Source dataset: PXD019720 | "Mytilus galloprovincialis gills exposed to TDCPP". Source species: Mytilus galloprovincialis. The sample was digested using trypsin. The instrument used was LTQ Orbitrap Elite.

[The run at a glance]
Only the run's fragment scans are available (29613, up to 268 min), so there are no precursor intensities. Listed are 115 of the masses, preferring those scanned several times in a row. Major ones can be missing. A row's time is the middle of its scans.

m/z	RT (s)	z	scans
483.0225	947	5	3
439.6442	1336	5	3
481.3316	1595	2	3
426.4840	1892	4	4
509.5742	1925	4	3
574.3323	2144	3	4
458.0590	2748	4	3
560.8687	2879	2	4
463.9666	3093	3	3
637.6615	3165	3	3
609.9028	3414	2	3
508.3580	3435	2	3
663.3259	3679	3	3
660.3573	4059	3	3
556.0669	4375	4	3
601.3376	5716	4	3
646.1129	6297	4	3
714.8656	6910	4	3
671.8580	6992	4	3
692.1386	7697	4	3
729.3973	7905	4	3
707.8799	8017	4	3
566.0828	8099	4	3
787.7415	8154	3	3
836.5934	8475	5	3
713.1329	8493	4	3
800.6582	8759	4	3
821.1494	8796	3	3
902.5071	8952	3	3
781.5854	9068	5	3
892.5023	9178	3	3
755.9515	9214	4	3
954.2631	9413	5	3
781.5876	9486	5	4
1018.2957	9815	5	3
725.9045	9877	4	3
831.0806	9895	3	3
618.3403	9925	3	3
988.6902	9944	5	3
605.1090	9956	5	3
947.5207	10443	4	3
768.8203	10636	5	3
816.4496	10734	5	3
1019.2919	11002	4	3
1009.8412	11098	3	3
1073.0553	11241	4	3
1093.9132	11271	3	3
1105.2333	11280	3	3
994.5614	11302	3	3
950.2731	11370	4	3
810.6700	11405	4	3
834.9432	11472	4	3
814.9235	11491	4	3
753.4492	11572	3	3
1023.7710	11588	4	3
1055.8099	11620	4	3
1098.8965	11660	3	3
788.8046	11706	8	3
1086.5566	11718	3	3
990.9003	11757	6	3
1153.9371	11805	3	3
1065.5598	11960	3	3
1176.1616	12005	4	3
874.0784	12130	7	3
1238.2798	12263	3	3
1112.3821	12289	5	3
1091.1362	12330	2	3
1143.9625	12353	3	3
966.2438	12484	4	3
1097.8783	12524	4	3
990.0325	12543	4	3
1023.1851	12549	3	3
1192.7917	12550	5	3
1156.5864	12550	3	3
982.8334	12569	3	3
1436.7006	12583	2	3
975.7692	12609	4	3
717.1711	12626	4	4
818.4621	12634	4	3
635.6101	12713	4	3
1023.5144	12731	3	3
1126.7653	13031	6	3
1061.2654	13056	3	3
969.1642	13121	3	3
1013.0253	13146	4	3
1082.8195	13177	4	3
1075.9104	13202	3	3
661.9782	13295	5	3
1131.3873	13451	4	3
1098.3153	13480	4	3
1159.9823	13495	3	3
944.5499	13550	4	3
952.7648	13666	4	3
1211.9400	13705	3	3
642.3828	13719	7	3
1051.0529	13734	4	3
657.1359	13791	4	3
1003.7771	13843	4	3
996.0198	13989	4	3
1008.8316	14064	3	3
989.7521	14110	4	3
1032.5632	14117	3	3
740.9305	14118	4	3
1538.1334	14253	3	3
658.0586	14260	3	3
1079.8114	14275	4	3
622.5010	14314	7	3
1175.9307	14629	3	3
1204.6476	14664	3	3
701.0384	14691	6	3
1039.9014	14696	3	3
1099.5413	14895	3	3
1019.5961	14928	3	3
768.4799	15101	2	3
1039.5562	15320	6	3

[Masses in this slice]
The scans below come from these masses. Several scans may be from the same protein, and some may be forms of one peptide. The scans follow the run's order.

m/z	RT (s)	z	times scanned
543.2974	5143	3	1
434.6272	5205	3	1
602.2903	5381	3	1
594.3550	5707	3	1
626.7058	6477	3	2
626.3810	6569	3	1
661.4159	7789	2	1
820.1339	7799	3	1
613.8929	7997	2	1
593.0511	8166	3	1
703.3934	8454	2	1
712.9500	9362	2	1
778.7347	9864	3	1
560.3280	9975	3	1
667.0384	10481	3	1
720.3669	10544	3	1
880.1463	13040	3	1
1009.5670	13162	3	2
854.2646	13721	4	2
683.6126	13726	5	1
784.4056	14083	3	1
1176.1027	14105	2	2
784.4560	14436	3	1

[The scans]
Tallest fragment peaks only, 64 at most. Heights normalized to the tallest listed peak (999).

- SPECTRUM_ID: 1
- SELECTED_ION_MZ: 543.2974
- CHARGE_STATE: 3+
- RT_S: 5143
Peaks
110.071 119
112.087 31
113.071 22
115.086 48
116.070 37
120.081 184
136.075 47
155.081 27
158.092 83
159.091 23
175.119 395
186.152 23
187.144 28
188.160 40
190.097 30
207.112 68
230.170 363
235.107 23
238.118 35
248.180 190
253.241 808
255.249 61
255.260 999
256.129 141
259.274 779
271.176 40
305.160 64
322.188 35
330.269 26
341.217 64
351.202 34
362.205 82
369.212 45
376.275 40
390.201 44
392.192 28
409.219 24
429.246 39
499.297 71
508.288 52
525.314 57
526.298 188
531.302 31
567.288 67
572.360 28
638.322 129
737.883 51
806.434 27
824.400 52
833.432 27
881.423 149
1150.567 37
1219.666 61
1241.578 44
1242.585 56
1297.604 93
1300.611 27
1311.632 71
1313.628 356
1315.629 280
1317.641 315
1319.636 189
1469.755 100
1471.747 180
Fragment annotation: y1 (175.119) | y2 (322.188) | y3 (409.219) | y5 (567.288) | y6 (638.322) | y7 (824.400) | y8 (881.423) | b1 (390.201) | b5²⁺ (531.302) | b7 (1219.666) | y1-NH3 (158.092) | y2-NH3 (305.160) | y3-NH3 (392.192) | a1 (362.205) | R-NH3 immonium (112.087) | F immonium (120.081) | W immonium (159.091) | intact tag (230.170)
Proposed sequence: (tmt)-C(cam)K(tmt)GWASASFR (confidence 0.99)
Source protein: Uncharacterized protein (MGAL_10B072223, A0A8B6DIT9)

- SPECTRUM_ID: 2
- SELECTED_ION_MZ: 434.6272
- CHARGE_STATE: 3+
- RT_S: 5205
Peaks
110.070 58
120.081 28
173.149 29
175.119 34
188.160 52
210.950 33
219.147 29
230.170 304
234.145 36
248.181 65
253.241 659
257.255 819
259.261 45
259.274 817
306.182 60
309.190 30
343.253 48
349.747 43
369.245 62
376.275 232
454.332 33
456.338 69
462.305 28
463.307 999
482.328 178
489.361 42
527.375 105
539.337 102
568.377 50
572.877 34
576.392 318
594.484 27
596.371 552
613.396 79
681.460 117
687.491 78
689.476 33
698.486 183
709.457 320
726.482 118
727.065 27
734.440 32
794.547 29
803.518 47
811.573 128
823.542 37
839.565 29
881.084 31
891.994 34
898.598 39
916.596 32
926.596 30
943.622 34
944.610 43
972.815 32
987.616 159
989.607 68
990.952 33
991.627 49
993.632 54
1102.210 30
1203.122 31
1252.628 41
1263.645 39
Fragment annotation: y1 (376.275) | y2 (463.307) | y3 (576.392) | y4 (689.476) | y5 (803.518) | y6 (916.596) | b3 (613.396) | b4 (726.482) | b5 (839.565) | b6 (926.596) | y6-H2O (898.598) | b2-NH3 (482.328) | b3-NH3 (596.371) | b4-NH3 (709.457) | a4 (698.486) | a5 (811.573) | intact tag (230.170)
Proposed sequence: (tmt)-RINLISK(tmt) (confidence 0.95)
Source protein: RRM domain-containing protein (MGAL_10B088761, A0A8B6H7K9)

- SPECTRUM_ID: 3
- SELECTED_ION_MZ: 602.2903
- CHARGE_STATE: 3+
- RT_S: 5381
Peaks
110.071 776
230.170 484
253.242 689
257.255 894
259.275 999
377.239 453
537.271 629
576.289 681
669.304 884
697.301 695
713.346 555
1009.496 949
Fragment annotation: y4 (576.289) | y5 (713.346) | y8 (1009.496) | b1 (377.239) | b2 (537.271) | b3 (697.301) | a3 (669.304) | H immonium (110.071) | intact tag (230.170)
Proposed sequence: (tmt)-FC(cam)C(cam)VPAQHWSQR (confidence 0.99)
Source protein: N-acetylphosphatidylethanolamine-hydrolyzing phospholipase D (MGAL_10B090668, A0A8B6CI52)

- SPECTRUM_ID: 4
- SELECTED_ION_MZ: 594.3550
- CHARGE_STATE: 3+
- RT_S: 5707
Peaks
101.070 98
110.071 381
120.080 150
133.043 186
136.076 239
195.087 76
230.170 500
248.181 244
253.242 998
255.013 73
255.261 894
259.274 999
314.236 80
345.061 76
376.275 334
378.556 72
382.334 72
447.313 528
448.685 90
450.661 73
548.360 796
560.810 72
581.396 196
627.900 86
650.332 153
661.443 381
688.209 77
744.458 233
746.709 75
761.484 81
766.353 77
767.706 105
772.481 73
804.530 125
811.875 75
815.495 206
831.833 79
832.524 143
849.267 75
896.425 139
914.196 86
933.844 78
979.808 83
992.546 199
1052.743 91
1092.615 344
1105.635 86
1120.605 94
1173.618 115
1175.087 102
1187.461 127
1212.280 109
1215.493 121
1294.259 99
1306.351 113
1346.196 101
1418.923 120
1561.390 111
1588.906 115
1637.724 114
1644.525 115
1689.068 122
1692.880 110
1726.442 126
Fragment annotation: y1 (376.275) | y2 (447.313) | y3 (548.360) | y4 (661.443) | b4 (761.484) | b5 (832.524) | b6 (992.546) | b7 (1120.605) | b7²⁺ (560.810) | y5-NH3 (772.481) | b3-NH3 (581.396) | b4-NH3 (744.458) | b5-NH3 (815.495) | a5 (804.530) | a7 (1092.615) | Q immonium (101.070) | C(cam) immonium (133.043) | Y immonium (136.076) | intact tag (230.170)
Proposed sequence: (tmt)-RVLYAC(cam)QLTAK(tmt) (confidence 0.99)
Source protein: Elongation factor 2 (MGAL_10B026869, A0A8B6EYD8)

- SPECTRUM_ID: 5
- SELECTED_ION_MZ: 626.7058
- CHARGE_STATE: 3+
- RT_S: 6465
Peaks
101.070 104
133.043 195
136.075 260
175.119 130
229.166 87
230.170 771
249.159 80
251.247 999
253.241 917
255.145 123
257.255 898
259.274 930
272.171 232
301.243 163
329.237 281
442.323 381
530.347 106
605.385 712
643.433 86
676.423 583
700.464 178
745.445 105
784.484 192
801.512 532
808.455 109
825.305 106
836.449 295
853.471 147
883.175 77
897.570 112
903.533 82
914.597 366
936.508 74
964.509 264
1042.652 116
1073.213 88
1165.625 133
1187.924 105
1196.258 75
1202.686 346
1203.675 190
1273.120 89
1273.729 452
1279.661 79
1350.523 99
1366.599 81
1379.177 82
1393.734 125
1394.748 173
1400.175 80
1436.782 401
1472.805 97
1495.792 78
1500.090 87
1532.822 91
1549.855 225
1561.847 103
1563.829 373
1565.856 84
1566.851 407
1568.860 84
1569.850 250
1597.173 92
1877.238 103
Fragment annotation: y1 (175.119) | y2 (272.171) | y4 (700.464) | y5 (801.512) | y6 (914.597) | y7 (1042.652) | y8 (1202.686) | y9 (1273.729) | y10 (1436.782) | y11 (1549.855) | b1 (329.237) | b2 (442.323) | b3 (605.385) | b4 (676.423) | b5 (836.449) | b6 (964.509) | y2-NH3 (255.145) | y5-NH3 (784.484) | y6-NH3 (897.570) | a1 (301.243) | a5 (808.455) | a6 (936.508) | int. TAK(tmt) (530.347) | int. LTAK(tmt) (643.433) | Q immonium (101.070) | C(cam) immonium (133.043) | Y immonium (136.075) | intact tag (230.170)
Proposed sequence: (tmt)-VLYAC(cam)QLTAK(tmt)PR (confidence 0.99)
Source protein: Elongation factor 2 (MGAL_10B026869, A0A8B6EYD8)

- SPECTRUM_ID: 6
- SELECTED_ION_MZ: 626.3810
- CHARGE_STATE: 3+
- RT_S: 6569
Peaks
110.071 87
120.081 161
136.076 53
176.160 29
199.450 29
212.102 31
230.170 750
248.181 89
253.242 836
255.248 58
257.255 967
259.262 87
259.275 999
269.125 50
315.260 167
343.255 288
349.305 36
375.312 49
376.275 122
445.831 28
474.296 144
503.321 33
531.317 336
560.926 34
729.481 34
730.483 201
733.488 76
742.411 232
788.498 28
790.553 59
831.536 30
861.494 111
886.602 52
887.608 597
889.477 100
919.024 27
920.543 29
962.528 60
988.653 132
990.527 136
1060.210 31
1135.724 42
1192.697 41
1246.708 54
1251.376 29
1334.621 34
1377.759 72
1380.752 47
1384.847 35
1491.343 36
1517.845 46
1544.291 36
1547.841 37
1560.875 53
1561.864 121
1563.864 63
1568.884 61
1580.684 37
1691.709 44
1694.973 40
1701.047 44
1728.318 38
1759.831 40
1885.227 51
Fragment annotation: y1 (376.275) | y3 (790.553) | y4 (887.608) | y5 (988.653) | y6 (1135.724) | b1 (343.255) | b2 (474.296) | b3 (531.317) | b5 (742.411) | b6 (889.477) | b7 (990.527) | y10-NH3 (1517.845) | a1 (315.260) | a3 (503.321) | a7 (962.528) | int. GPN (269.125) | F immonium (120.081) | intact tag (230.170)
Proposed sequence: (tmt)-IMGPNFTPGK(tmt)K(tmt) (confidence 0.99)
Source protein: Elongation factor 2 (MGAL_10B026869, A0A8B6EYD8)

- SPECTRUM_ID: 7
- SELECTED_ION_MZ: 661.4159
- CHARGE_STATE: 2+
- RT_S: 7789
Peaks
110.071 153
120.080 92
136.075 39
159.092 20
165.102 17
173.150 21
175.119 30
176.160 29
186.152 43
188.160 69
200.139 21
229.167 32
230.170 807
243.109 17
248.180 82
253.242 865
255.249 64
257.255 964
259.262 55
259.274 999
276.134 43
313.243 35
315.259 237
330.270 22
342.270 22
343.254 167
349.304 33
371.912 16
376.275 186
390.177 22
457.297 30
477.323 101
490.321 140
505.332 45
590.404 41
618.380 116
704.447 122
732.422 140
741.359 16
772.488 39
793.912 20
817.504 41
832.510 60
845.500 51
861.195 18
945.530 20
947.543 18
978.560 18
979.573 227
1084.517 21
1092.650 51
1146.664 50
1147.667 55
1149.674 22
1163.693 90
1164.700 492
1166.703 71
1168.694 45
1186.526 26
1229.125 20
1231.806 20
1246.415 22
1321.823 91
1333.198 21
Fragment annotation: y1 (376.275) | y2 (477.323) | y3 (590.404) | y4 (704.447) | y5 (832.510) | y6 (979.573) | b1 (343.254) | b2 (490.321) | b3 (618.380) | b4 (732.422) | b5 (845.500) | a1 (315.259) | parent (1321.823) | int. FQN (390.177) | F immonium (120.080) | intact tag (230.170)
Proposed sequence: (tmt)-IFQNLTK(tmt) (confidence 0.99)
Source protein: Thioredoxin-like protein 1 (MGAL_10B070038, A0A8B6BNP8)

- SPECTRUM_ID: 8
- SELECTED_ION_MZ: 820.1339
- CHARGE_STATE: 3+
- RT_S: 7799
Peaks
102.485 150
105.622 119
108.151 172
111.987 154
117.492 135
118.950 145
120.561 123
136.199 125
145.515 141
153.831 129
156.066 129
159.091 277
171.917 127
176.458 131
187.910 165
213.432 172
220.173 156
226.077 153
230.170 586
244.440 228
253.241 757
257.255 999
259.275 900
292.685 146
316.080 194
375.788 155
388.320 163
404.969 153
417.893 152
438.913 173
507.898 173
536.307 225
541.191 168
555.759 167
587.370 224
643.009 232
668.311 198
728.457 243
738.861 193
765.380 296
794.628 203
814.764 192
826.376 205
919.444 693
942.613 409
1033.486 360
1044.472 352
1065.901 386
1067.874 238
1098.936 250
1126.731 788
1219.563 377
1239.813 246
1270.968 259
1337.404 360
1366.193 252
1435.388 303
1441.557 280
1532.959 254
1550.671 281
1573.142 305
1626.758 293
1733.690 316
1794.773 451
Fragment annotation: y2 (536.307) | y4 (765.380) | y6 (919.444) | y7 (1033.486) | y8 (1219.563) | b4 (942.613) | b6 (1126.731) | b7 (1239.813) | W immonium (159.091) | intact tag (230.170)
Proposed sequence: (tmt)-LK(tmt)NQIALWNGPDNC(cam)K(tmt) (confidence 0.99)
Source protein: Uncharacterized protein (MGAL_10B060991, A0A8B6EX90)

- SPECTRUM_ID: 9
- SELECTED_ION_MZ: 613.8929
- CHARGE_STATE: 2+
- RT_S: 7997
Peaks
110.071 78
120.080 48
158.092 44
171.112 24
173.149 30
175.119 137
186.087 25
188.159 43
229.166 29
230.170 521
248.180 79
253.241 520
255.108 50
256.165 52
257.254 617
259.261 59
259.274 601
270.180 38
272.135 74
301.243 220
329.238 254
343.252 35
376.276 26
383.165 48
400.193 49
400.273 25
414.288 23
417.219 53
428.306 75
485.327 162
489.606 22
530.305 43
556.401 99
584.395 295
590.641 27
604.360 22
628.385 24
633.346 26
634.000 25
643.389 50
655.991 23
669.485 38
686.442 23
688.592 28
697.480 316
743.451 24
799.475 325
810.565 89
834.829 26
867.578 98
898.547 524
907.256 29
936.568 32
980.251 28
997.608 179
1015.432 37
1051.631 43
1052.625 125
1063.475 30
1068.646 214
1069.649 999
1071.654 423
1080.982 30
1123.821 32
Fragment annotation: y1 (175.119) | y4 (417.219) | y5 (530.305) | y6 (643.389) | y8 (799.475) | y9 (898.547) | b1 (329.238) | b2 (428.306) | b3 (485.327) | b4 (584.395) | b5 (697.480) | b6 (810.565) | b7 (867.578) | y1-NH3 (158.092) | y2-NH3 (272.135) | y4-NH3 (400.193) | a1 (301.243) | a4 (556.401) | a5 (669.485) | int. VGV (256.165) | int. GVL (270.180) | intact tag (230.170)
Proposed sequence: (tmt)-VVGVLLGANR (confidence 0.99)
Source protein: 26S proteasome regulatory subunit N8 (MGAL_10B087732, A0A8B6G4N0)

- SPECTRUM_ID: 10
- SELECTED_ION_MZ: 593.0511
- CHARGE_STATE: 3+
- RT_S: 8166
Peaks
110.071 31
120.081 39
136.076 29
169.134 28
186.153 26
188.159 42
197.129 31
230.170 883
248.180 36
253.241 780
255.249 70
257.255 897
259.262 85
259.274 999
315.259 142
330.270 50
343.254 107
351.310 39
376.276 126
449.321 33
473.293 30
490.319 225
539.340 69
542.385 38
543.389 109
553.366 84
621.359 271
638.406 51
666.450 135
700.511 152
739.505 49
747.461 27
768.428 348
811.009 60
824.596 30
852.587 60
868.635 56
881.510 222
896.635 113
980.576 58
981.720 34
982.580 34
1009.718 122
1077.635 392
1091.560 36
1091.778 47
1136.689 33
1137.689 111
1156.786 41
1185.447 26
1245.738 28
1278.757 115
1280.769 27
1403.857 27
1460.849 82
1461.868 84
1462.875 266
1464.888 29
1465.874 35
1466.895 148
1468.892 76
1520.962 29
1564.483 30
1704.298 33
Fragment annotation: y1 (376.276) | y2 (490.319) | y3 (621.359) | y4 (768.428) | y5 (881.510) | y6 (980.576) | y7 (1077.635) | b1 (343.254) | b2 (700.511) | b4 (896.635) | b5 (1009.718) | b6 (1156.786) | y2-NH3 (473.293) | a1 (315.259) | a4 (868.635) | a5 (981.720) | F immonium (120.081) | intact tag (230.170)
Proposed sequence: (tmt)-IK(tmt)PVLFMNK(tmt) (confidence 0.99)
Source protein: Elongation factor 2 (MGAL_10B026869, A0A8B6EYD8)

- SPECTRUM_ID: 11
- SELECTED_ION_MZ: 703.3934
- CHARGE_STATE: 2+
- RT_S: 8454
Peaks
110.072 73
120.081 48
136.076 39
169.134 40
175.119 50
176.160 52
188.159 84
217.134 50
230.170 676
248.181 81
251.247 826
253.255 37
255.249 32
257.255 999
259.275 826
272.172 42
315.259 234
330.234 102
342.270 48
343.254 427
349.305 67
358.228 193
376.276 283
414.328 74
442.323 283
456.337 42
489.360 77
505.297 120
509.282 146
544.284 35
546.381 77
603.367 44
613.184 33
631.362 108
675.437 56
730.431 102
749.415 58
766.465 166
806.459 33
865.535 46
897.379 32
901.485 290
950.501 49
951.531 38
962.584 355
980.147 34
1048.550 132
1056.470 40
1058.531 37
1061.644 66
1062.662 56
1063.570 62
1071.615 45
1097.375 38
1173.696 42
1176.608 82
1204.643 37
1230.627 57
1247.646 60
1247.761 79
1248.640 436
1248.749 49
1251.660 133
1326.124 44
Fragment annotation: y1 (175.119) | y2 (272.172) | y6 (544.284) | y9 (901.485) | y10 (1048.550) | b1 (358.228) | b2 (505.297) | b4 (749.415) | b8 (1063.570) | a1 (330.234) | F immonium (120.081) | intact tag (230.170)
Proposed sequence: (tmt)-QFPFLSGGAPR (confidence 0.90)
Source protein: Syntaxin-binding protein 1 (MGAL_10B014175, A0A8B6GDM0)

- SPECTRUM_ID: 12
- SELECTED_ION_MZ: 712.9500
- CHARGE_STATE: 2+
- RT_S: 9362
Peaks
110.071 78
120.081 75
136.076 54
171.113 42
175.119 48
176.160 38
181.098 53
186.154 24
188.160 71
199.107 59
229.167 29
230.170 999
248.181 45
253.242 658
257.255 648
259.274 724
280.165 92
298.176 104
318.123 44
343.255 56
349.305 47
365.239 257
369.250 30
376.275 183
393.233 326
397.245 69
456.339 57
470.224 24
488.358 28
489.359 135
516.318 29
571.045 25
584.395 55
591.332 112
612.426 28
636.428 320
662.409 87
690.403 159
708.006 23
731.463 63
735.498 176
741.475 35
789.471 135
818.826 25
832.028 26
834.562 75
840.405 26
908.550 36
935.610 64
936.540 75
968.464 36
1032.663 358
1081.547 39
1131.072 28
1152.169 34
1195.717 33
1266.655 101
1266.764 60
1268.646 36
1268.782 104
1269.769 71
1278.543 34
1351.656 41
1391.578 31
Fragment annotation: y1 (376.275) | y2 (489.359) | y3 (636.428) | y4 (735.498) | y5 (834.562) | y6 (935.610) | y7 (1032.663) | b1 (393.233) | b3 (591.332) | b4 (690.403) | b5 (789.471) | b6 (936.540) | a1 (365.239) | a4 (662.409) | int. PTV-H2O (280.165) | int. PTV (298.176) | int. PTVV (397.245) | F immonium (120.081) | Y immonium (136.076) | intact tag (230.170)
Proposed sequence: (tmt)-YPTVVFLK(tmt) (confidence 0.99)
Source protein: Thioredoxin-like protein 1 (MGAL_10B070038, A0A8B6BNP8)

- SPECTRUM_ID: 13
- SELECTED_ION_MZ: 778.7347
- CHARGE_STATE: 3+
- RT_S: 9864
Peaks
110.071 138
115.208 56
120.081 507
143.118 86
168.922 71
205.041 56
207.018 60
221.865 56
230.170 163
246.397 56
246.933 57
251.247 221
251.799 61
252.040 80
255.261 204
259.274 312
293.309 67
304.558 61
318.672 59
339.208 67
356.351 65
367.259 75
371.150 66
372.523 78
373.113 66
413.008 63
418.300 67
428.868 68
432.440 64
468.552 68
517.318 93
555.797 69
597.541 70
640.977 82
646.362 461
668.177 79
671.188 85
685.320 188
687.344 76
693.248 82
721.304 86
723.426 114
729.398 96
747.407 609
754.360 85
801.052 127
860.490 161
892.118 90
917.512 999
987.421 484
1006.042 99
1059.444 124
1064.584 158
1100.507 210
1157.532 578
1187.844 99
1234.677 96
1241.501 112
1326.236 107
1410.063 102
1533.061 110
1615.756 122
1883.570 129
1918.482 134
Fragment annotation: y6 (685.320) | y9 (987.421) | y10 (1100.507) | y11 (1157.532) | b3 (517.318) | b4 (646.362) | b5 (747.407) | b6 (860.490) | b7 (917.512) | b8 (1064.584) | b10 (1234.677) | b5-H2O (729.398) | H immonium (110.071) | F immonium (120.081) | intact tag (230.170)
Proposed sequence: (tmt)-SSLETLGFIGLGNMGNHMAR (confidence 0.99)
Source protein: 3-hydroxyisobutyrate dehydrogenase (MGAL_10B085375, A0A8B6EHW7)

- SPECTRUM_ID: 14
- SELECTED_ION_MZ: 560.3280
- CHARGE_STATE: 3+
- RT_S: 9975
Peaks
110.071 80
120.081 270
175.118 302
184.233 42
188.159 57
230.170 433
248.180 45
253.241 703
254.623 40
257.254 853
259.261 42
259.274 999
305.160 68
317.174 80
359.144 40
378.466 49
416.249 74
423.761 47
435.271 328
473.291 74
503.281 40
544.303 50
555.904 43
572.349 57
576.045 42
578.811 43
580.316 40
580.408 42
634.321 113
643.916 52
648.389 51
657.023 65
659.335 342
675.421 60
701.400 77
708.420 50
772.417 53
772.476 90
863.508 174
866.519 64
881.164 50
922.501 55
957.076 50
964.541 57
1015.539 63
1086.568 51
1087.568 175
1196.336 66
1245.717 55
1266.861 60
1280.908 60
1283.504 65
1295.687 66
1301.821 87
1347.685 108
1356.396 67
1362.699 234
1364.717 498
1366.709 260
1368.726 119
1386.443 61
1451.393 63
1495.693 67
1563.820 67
Fragment annotation: y1 (175.118) | y3 (435.271) | b1 (416.249) | b2 (544.303) | b3 (659.335) | b4 (772.417) | y2-NH3 (305.160) | y8-H2O (1245.717) | F immonium (120.081) | intact tag (230.170)
Proposed sequence: (tmt)-WQDIK(tmt)DIFR (confidence 0.99)
Source protein: RRM domain-containing protein (MGAL_10B088761, A0A8B6H7K9)

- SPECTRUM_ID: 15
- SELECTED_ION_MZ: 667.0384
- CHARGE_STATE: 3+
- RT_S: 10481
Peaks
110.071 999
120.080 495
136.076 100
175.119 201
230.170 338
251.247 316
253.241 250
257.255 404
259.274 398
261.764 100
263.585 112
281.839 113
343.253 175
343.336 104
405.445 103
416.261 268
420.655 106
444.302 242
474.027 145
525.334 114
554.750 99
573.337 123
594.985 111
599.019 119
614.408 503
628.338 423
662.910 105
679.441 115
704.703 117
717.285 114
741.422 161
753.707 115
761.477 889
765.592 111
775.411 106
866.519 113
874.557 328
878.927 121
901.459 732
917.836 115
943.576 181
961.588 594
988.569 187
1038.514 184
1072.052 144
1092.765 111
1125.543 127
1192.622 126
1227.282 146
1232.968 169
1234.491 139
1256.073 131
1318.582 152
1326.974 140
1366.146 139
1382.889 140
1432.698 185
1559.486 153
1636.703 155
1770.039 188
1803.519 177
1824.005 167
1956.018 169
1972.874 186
Fragment annotation: y1 (175.119) | y3 (416.261) | y5 (628.338) | y6 (741.422) | y7 (901.459) | y8 (1038.514) | y9 (1125.543) | b1 (343.253) | b2 (444.302) | b4 (614.408) | b5 (761.477) | b6 (874.557) | b7 (961.588) | b7-H2O (943.576) | H immonium (110.071) | F immonium (120.080) | intact tag (230.170)
Proposed sequence: (tmt)-LTLGFLSHC(cam)LPDLQR (confidence 0.99)
Source protein: Uncharacterized protein (MGAL_10B092240A, A0A8B6BP51)

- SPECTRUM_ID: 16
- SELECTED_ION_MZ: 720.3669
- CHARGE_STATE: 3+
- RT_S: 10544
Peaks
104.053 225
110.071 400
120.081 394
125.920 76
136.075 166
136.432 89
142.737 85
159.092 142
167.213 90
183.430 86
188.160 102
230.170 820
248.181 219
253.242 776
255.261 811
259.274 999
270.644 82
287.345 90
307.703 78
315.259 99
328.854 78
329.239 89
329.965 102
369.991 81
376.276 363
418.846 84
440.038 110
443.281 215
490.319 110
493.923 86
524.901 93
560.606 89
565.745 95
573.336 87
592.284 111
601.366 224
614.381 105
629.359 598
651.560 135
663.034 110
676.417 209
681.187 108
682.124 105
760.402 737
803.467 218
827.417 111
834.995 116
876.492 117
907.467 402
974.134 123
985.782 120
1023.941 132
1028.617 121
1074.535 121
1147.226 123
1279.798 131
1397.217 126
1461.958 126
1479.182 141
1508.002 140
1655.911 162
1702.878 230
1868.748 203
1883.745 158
Fragment annotation: y1 (376.276) | y4 (676.417) | b1 (329.239) | b2 (443.281) | b3 (629.359) | b4 (760.402) | b5 (907.467) | b7-NH3 (1074.535) | a3 (601.366) | M immonium (104.053) | F immonium (120.081) | W immonium (159.092) | intact tag (230.170)
Proposed sequence: (tmt)-VNWMFPSMTC(cam)SNVK(tmt) (confidence 0.99)
Source protein: Uncharacterized protein (MGAL_10B060991, A0A8B6EX90)

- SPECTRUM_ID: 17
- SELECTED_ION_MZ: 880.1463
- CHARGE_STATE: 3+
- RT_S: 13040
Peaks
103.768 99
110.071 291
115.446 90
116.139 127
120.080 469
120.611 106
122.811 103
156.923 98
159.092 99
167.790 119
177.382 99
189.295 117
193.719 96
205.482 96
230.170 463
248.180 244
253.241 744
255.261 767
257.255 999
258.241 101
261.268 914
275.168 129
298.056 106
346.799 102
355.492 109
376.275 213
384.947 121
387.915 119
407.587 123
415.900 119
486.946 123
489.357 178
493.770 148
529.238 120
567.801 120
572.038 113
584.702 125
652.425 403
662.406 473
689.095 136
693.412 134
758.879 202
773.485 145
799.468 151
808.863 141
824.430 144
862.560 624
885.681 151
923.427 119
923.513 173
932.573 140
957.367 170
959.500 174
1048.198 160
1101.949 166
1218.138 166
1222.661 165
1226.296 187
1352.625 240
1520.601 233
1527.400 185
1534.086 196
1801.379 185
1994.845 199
Fragment annotation: y1 (376.275) | y2 (489.357) | y3 (652.425) | y5 (862.560) | b4 (662.406) | b5 (799.468) | b6 (959.500) | H immonium (110.071) | F immonium (120.080) | W immonium (159.092) | intact tag (230.170)
Proposed sequence: (tmt)-VGLYHC(cam)LQEWFNPLYLK(tmt) (confidence 0.90)
Source protein: alpha-L-fucosidase (MGAL_10B020614, A0A8B6BNN3)

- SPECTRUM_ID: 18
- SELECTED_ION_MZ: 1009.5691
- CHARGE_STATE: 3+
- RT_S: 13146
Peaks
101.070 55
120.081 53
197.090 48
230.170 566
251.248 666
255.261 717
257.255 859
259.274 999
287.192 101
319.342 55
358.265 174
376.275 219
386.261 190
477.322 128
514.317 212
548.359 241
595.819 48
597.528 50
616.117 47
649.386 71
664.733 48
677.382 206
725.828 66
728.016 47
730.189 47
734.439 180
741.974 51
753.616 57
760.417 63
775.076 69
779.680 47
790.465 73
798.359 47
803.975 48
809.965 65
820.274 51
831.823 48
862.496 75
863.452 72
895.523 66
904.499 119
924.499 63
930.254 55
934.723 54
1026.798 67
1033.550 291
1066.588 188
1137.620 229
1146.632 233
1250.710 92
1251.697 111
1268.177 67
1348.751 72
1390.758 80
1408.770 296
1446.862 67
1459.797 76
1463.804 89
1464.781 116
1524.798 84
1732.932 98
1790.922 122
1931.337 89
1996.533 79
Fragment annotation: y1 (376.275) | y2 (477.322) | y3 (548.359) | y4 (734.439) | y5 (862.496) | y7 (1066.588) | y8 (1137.620) | y9 (1250.710) | y11 (1408.770) | b1 (287.192) | b2 (386.261) | b3 (514.317) | b4 (677.382) | b5 (790.465) | b6 (904.499) | b7 (1033.550) | b8 (1146.632) | b10²⁺ (809.965) | y11-H2O (1390.758) | a2 (358.265) | a4 (649.386) | Q immonium (101.070) | F immonium (120.081) | intact tag (230.170)
Proposed sequence: (tmt)-GVQYLNEIK(tmt)DSAIAGFQWATK(tmt) (confidence 0.99)
Source protein: Elongation factor 2 (MGAL_10B026869, A0A8B6EYD8)

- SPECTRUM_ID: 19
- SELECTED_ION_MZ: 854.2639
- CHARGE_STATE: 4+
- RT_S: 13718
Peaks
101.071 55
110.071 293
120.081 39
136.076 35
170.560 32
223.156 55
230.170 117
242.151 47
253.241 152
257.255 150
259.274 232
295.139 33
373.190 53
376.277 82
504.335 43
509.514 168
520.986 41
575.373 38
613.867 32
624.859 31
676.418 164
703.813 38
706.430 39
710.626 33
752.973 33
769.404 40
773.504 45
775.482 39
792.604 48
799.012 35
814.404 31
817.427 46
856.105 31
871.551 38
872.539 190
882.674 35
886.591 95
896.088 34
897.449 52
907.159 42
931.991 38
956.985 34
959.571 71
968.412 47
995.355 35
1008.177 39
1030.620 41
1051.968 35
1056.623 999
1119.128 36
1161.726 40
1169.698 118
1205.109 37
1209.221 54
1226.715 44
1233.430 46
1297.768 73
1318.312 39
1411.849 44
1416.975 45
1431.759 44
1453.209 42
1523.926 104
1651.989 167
Fragment annotation: y1 (376.277) | y2 (504.335) | y3 (575.373) | y4 (676.418) | y5 (775.482) | y6 (872.539) | y7 (959.571) | y8 (1056.623) | y9 (1169.698) | y17³⁺ (706.430) | b2 (773.504) | b3 (886.591) | b7 (1226.715) | b7²⁺ (613.867) | b8 (1297.768) | b10 (1523.926) | b11 (1651.989) | int. LQ (242.151) | int. LQM (373.190) | Q immonium (101.071) | H immonium (110.071) | intact tag (230.170)
Proposed sequence: (tmt)-K(tmt)WLPAGDALLQMIVIHLPSPVTAQK(tmt) (confidence 0.99)
Source protein: Elongation factor 2 (MGAL_10B026869, A0A8B6EYD8)

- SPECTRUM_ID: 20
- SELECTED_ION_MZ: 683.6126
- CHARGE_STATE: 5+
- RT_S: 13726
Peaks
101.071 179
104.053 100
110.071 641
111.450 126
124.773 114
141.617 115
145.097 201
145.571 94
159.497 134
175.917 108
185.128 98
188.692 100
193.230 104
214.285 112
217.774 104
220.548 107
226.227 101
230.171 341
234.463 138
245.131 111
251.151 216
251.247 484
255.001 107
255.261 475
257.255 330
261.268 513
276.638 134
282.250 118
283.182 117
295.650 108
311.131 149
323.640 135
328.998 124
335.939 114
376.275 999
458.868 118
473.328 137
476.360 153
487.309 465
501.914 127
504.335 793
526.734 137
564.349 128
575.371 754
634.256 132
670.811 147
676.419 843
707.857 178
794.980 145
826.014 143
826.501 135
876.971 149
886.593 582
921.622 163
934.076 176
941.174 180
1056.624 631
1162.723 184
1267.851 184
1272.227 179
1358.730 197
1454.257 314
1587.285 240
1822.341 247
The same neutral mass as scan 19, at another charge and at about the same time. Shared peaks include that scan's b3, y1, y2, y3, y4 and y8.
Fragment annotation: y1 (376.275) | y2 (504.335) | y3 (575.371) | y4 (676.419) | y8 (1056.624) | b3 (886.593) | b11²⁺ (826.501) | y2-NH3 (487.309) | Q immonium (101.071) | M immonium (104.053) | H immonium (110.071) | intact tag (230.171)
Proposed sequence: (tmt)-K(tmt)WLPAGDALLQMIVIHLPSPVTAQK(tmt) (confidence 0.90)
Source protein: Elongation factor 2 (MGAL_10B026869, A0A8B6EYD8)

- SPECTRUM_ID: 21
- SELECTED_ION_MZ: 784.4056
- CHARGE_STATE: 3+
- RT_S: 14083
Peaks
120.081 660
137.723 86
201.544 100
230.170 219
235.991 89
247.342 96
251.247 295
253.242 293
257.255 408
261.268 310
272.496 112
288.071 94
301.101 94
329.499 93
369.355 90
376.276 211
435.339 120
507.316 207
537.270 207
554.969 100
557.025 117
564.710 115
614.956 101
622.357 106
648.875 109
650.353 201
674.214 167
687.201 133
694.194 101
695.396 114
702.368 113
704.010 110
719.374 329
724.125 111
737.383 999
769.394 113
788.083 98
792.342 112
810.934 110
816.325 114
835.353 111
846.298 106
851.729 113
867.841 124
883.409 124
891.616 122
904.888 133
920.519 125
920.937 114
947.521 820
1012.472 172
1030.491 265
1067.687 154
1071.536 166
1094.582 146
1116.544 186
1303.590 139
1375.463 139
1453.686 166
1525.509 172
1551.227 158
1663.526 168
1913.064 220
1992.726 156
Fragment annotation: y1 (376.276) | y2 (507.316) | y5 (883.409) | y6 (1030.491) | b2 (537.270) | b3 (650.353) | b4 (737.383) | b6 (947.521) | b7 (1094.582) | y6-H2O (1012.472) | b4-H2O (719.374) | a3 (622.357) | F immonium (120.081) | intact tag (230.170)
Proposed sequence: (tmt)-FC(cam)LSPIFQVFDTC(cam)MK(tmt) (confidence 0.99)
Source protein: Elongation factor 2 (MGAL_10B026869, A0A8B6EYD8)

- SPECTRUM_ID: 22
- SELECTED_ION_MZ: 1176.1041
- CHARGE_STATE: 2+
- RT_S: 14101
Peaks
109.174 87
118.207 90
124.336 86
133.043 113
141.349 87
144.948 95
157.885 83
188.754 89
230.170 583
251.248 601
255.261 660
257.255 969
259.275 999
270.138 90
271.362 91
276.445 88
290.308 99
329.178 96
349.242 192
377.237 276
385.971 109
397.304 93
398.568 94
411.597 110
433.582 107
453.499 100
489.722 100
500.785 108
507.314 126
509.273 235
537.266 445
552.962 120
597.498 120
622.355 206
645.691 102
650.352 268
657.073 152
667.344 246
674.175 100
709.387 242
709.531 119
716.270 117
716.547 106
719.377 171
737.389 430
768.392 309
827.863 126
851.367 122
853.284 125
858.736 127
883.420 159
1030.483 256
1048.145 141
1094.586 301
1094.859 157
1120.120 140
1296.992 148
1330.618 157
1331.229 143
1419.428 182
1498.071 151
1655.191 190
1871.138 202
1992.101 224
Same neutral mass as scan 21, at another charge and at about the same time. Recurring here: that scan's b2, b3, b4, b7, y2, y5 and y6.
Fragment annotation: y2 (507.314) | y3 (667.344) | y4 (768.392) | y5 (883.420) | y6 (1030.483) | b1 (377.237) | b2 (537.266) | b3 (650.352) | b4 (737.389) | b7 (1094.586) | b4-H2O (719.377) | a1 (349.242) | a2 (509.273) | a3 (622.355) | a4 (709.387) | C(cam) immonium (133.043) | intact tag (230.170)
Proposed sequence: (tmt)-FC(cam)LSPIFQVFDTC(cam)MK(tmt) (confidence 0.99)
Source protein: Elongation factor 2 (MGAL_10B026869, A0A8B6EYD8)

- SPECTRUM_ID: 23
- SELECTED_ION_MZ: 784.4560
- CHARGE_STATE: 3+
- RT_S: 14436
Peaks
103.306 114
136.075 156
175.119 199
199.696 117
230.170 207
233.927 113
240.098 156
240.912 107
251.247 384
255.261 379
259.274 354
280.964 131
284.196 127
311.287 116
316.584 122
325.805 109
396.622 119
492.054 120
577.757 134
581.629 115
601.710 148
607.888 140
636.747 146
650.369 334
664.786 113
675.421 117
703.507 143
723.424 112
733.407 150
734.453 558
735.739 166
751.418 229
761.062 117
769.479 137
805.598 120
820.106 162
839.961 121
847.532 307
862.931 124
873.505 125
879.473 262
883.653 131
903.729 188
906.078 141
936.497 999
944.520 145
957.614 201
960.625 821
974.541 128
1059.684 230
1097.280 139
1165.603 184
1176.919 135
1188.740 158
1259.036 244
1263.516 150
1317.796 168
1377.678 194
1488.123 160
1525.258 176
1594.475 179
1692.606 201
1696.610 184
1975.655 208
Fragment annotation: y1 (175.119) | y6 (734.453) | y7 (847.532) | y8 (960.625) | y9 (1059.684) | b4 (650.369) | b5 (751.418) | b6 (879.473) | b7 (936.497) | b5-H2O (733.407) | a5 (723.424) | int. ILG (284.196) | Y immonium (136.075) | intact tag (230.170)
Proposed sequence: (tmt)-VYSATQGVEQVILGLYIIR (confidence 0.99)
Source protein: U6 snRNA-associated Sm-like protein LSm8 (LSM8, A0A8B6DZU9)

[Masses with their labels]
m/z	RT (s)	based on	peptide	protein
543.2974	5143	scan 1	(tmt)-C(cam)K(tmt)GWASASFR	Uncharacterized protein (A0A8B6DIT9)
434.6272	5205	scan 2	(tmt)-RINLISK(tmt)	RRM domain-containing protein (A0A8B6H7K9)
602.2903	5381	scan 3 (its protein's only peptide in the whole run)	(tmt)-FC(cam)C(cam)VPAQHWSQR	N-acetylphosphatidylethanolamine-hydrolyzing phospholipase D (A0A8B6CI52) (rests on one peptide)
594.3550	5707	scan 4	(tmt)-RVLYAC(cam)QLTAK(tmt)	Elongation factor 2 (A0A8B6EYD8)
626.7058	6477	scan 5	(tmt)-VLYAC(cam)QLTAK(tmt)PR	Elongation factor 2 (A0A8B6EYD8)
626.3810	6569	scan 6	(tmt)-IMGPNFTPGK(tmt)K(tmt)	Elongation factor 2 (A0A8B6EYD8)
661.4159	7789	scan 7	(tmt)-IFQNLTK(tmt)	Thioredoxin-like protein 1 (A0A8B6BNP8)
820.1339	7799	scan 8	(tmt)-LK(tmt)NQIALWNGPDNC(cam)K(tmt)	Uncharacterized protein (A0A8B6EX90)
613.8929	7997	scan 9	(tmt)-VVGVLLGANR	26S proteasome regulatory subunit N8 (A0A8B6G4N0)
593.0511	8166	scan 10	(tmt)-IK(tmt)PVLFMNK(tmt)	Elongation factor 2 (A0A8B6EYD8)
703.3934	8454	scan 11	(tmt)-QFPFLSGGAPR	Syntaxin-binding protein 1 (A0A8B6GDM0)
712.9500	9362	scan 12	(tmt)-YPTVVFLK(tmt)	Thioredoxin-like protein 1 (A0A8B6BNP8)
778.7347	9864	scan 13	(tmt)-SSLETLGFIGLGNMGNHMAR	3-hydroxyisobutyrate dehydrogenase (A0A8B6EHW7)
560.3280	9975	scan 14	(tmt)-WQDIK(tmt)DIFR	RRM domain-containing protein (A0A8B6H7K9)
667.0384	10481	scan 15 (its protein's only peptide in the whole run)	(tmt)-LTLGFLSHC(cam)LPDLQR	Uncharacterized protein (A0A8B6BP51) (rests on one peptide)
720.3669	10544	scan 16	(tmt)-VNWMFPSMTC(cam)SNVK(tmt)	Uncharacterized protein (A0A8B6EX90)
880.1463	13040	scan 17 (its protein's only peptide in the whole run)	(tmt)-VGLYHC(cam)LQEWFNPLYLK(tmt)	alpha-L-fucosidase (A0A8B6BNN3) (rests on one peptide)
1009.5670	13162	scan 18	(tmt)-GVQYLNEIK(tmt)DSAIAGFQWATK(tmt)	Elongation factor 2 (A0A8B6EYD8)
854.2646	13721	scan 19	(tmt)-K(tmt)WLPAGDALLQMIVIHLPSPVTAQK(tmt)	Elongation factor 2 (A0A8B6EYD8)
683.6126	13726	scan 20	(tmt)-K(tmt)WLPAGDALLQMIVIHLPSPVTAQK(tmt)	Elongation factor 2 (A0A8B6EYD8)
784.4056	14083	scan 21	(tmt)-FC(cam)LSPIFQVFDTC(cam)MK(tmt)	Elongation factor 2 (A0A8B6EYD8)
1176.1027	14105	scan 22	(tmt)-FC(cam)LSPIFQVFDTC(cam)MK(tmt)	Elongation factor 2 (A0A8B6EYD8)
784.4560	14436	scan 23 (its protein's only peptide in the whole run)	(tmt)-VYSATQGVEQVILGLYIIR	LSM8 (rests on one peptide)

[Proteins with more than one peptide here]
- Scans 2 and 14: 2 peptides of RRM domain-containing protein (MGAL_10B088761, A0A8B6H7K9). These scans cover residues 65-71 and 84-92 of its 624 residues.
- Scans 4, 5, 6, 10, 18, 19, 20, 21 and 22: 7 peptides of Elongation factor 2 (MGAL_10B026869, A0A8B6EYD8). These scans cover residues 154-162, 276-290, 326-350, 413-423, 652-672 and 711-723 of its 842 residues.
- Scans 7 and 12: 2 peptides of Thioredoxin-like protein 1 (MGAL_10B070038, A0A8B6BNP8). These scans cover residues 50-57 and 194-200 of its 287 residues.
- Scans 8 and 16: 2 peptides of Uncharacterized protein (MGAL_10B060991, A0A8B6EX90). These scans cover residues 30-43 and 46-60 of its 163 residues.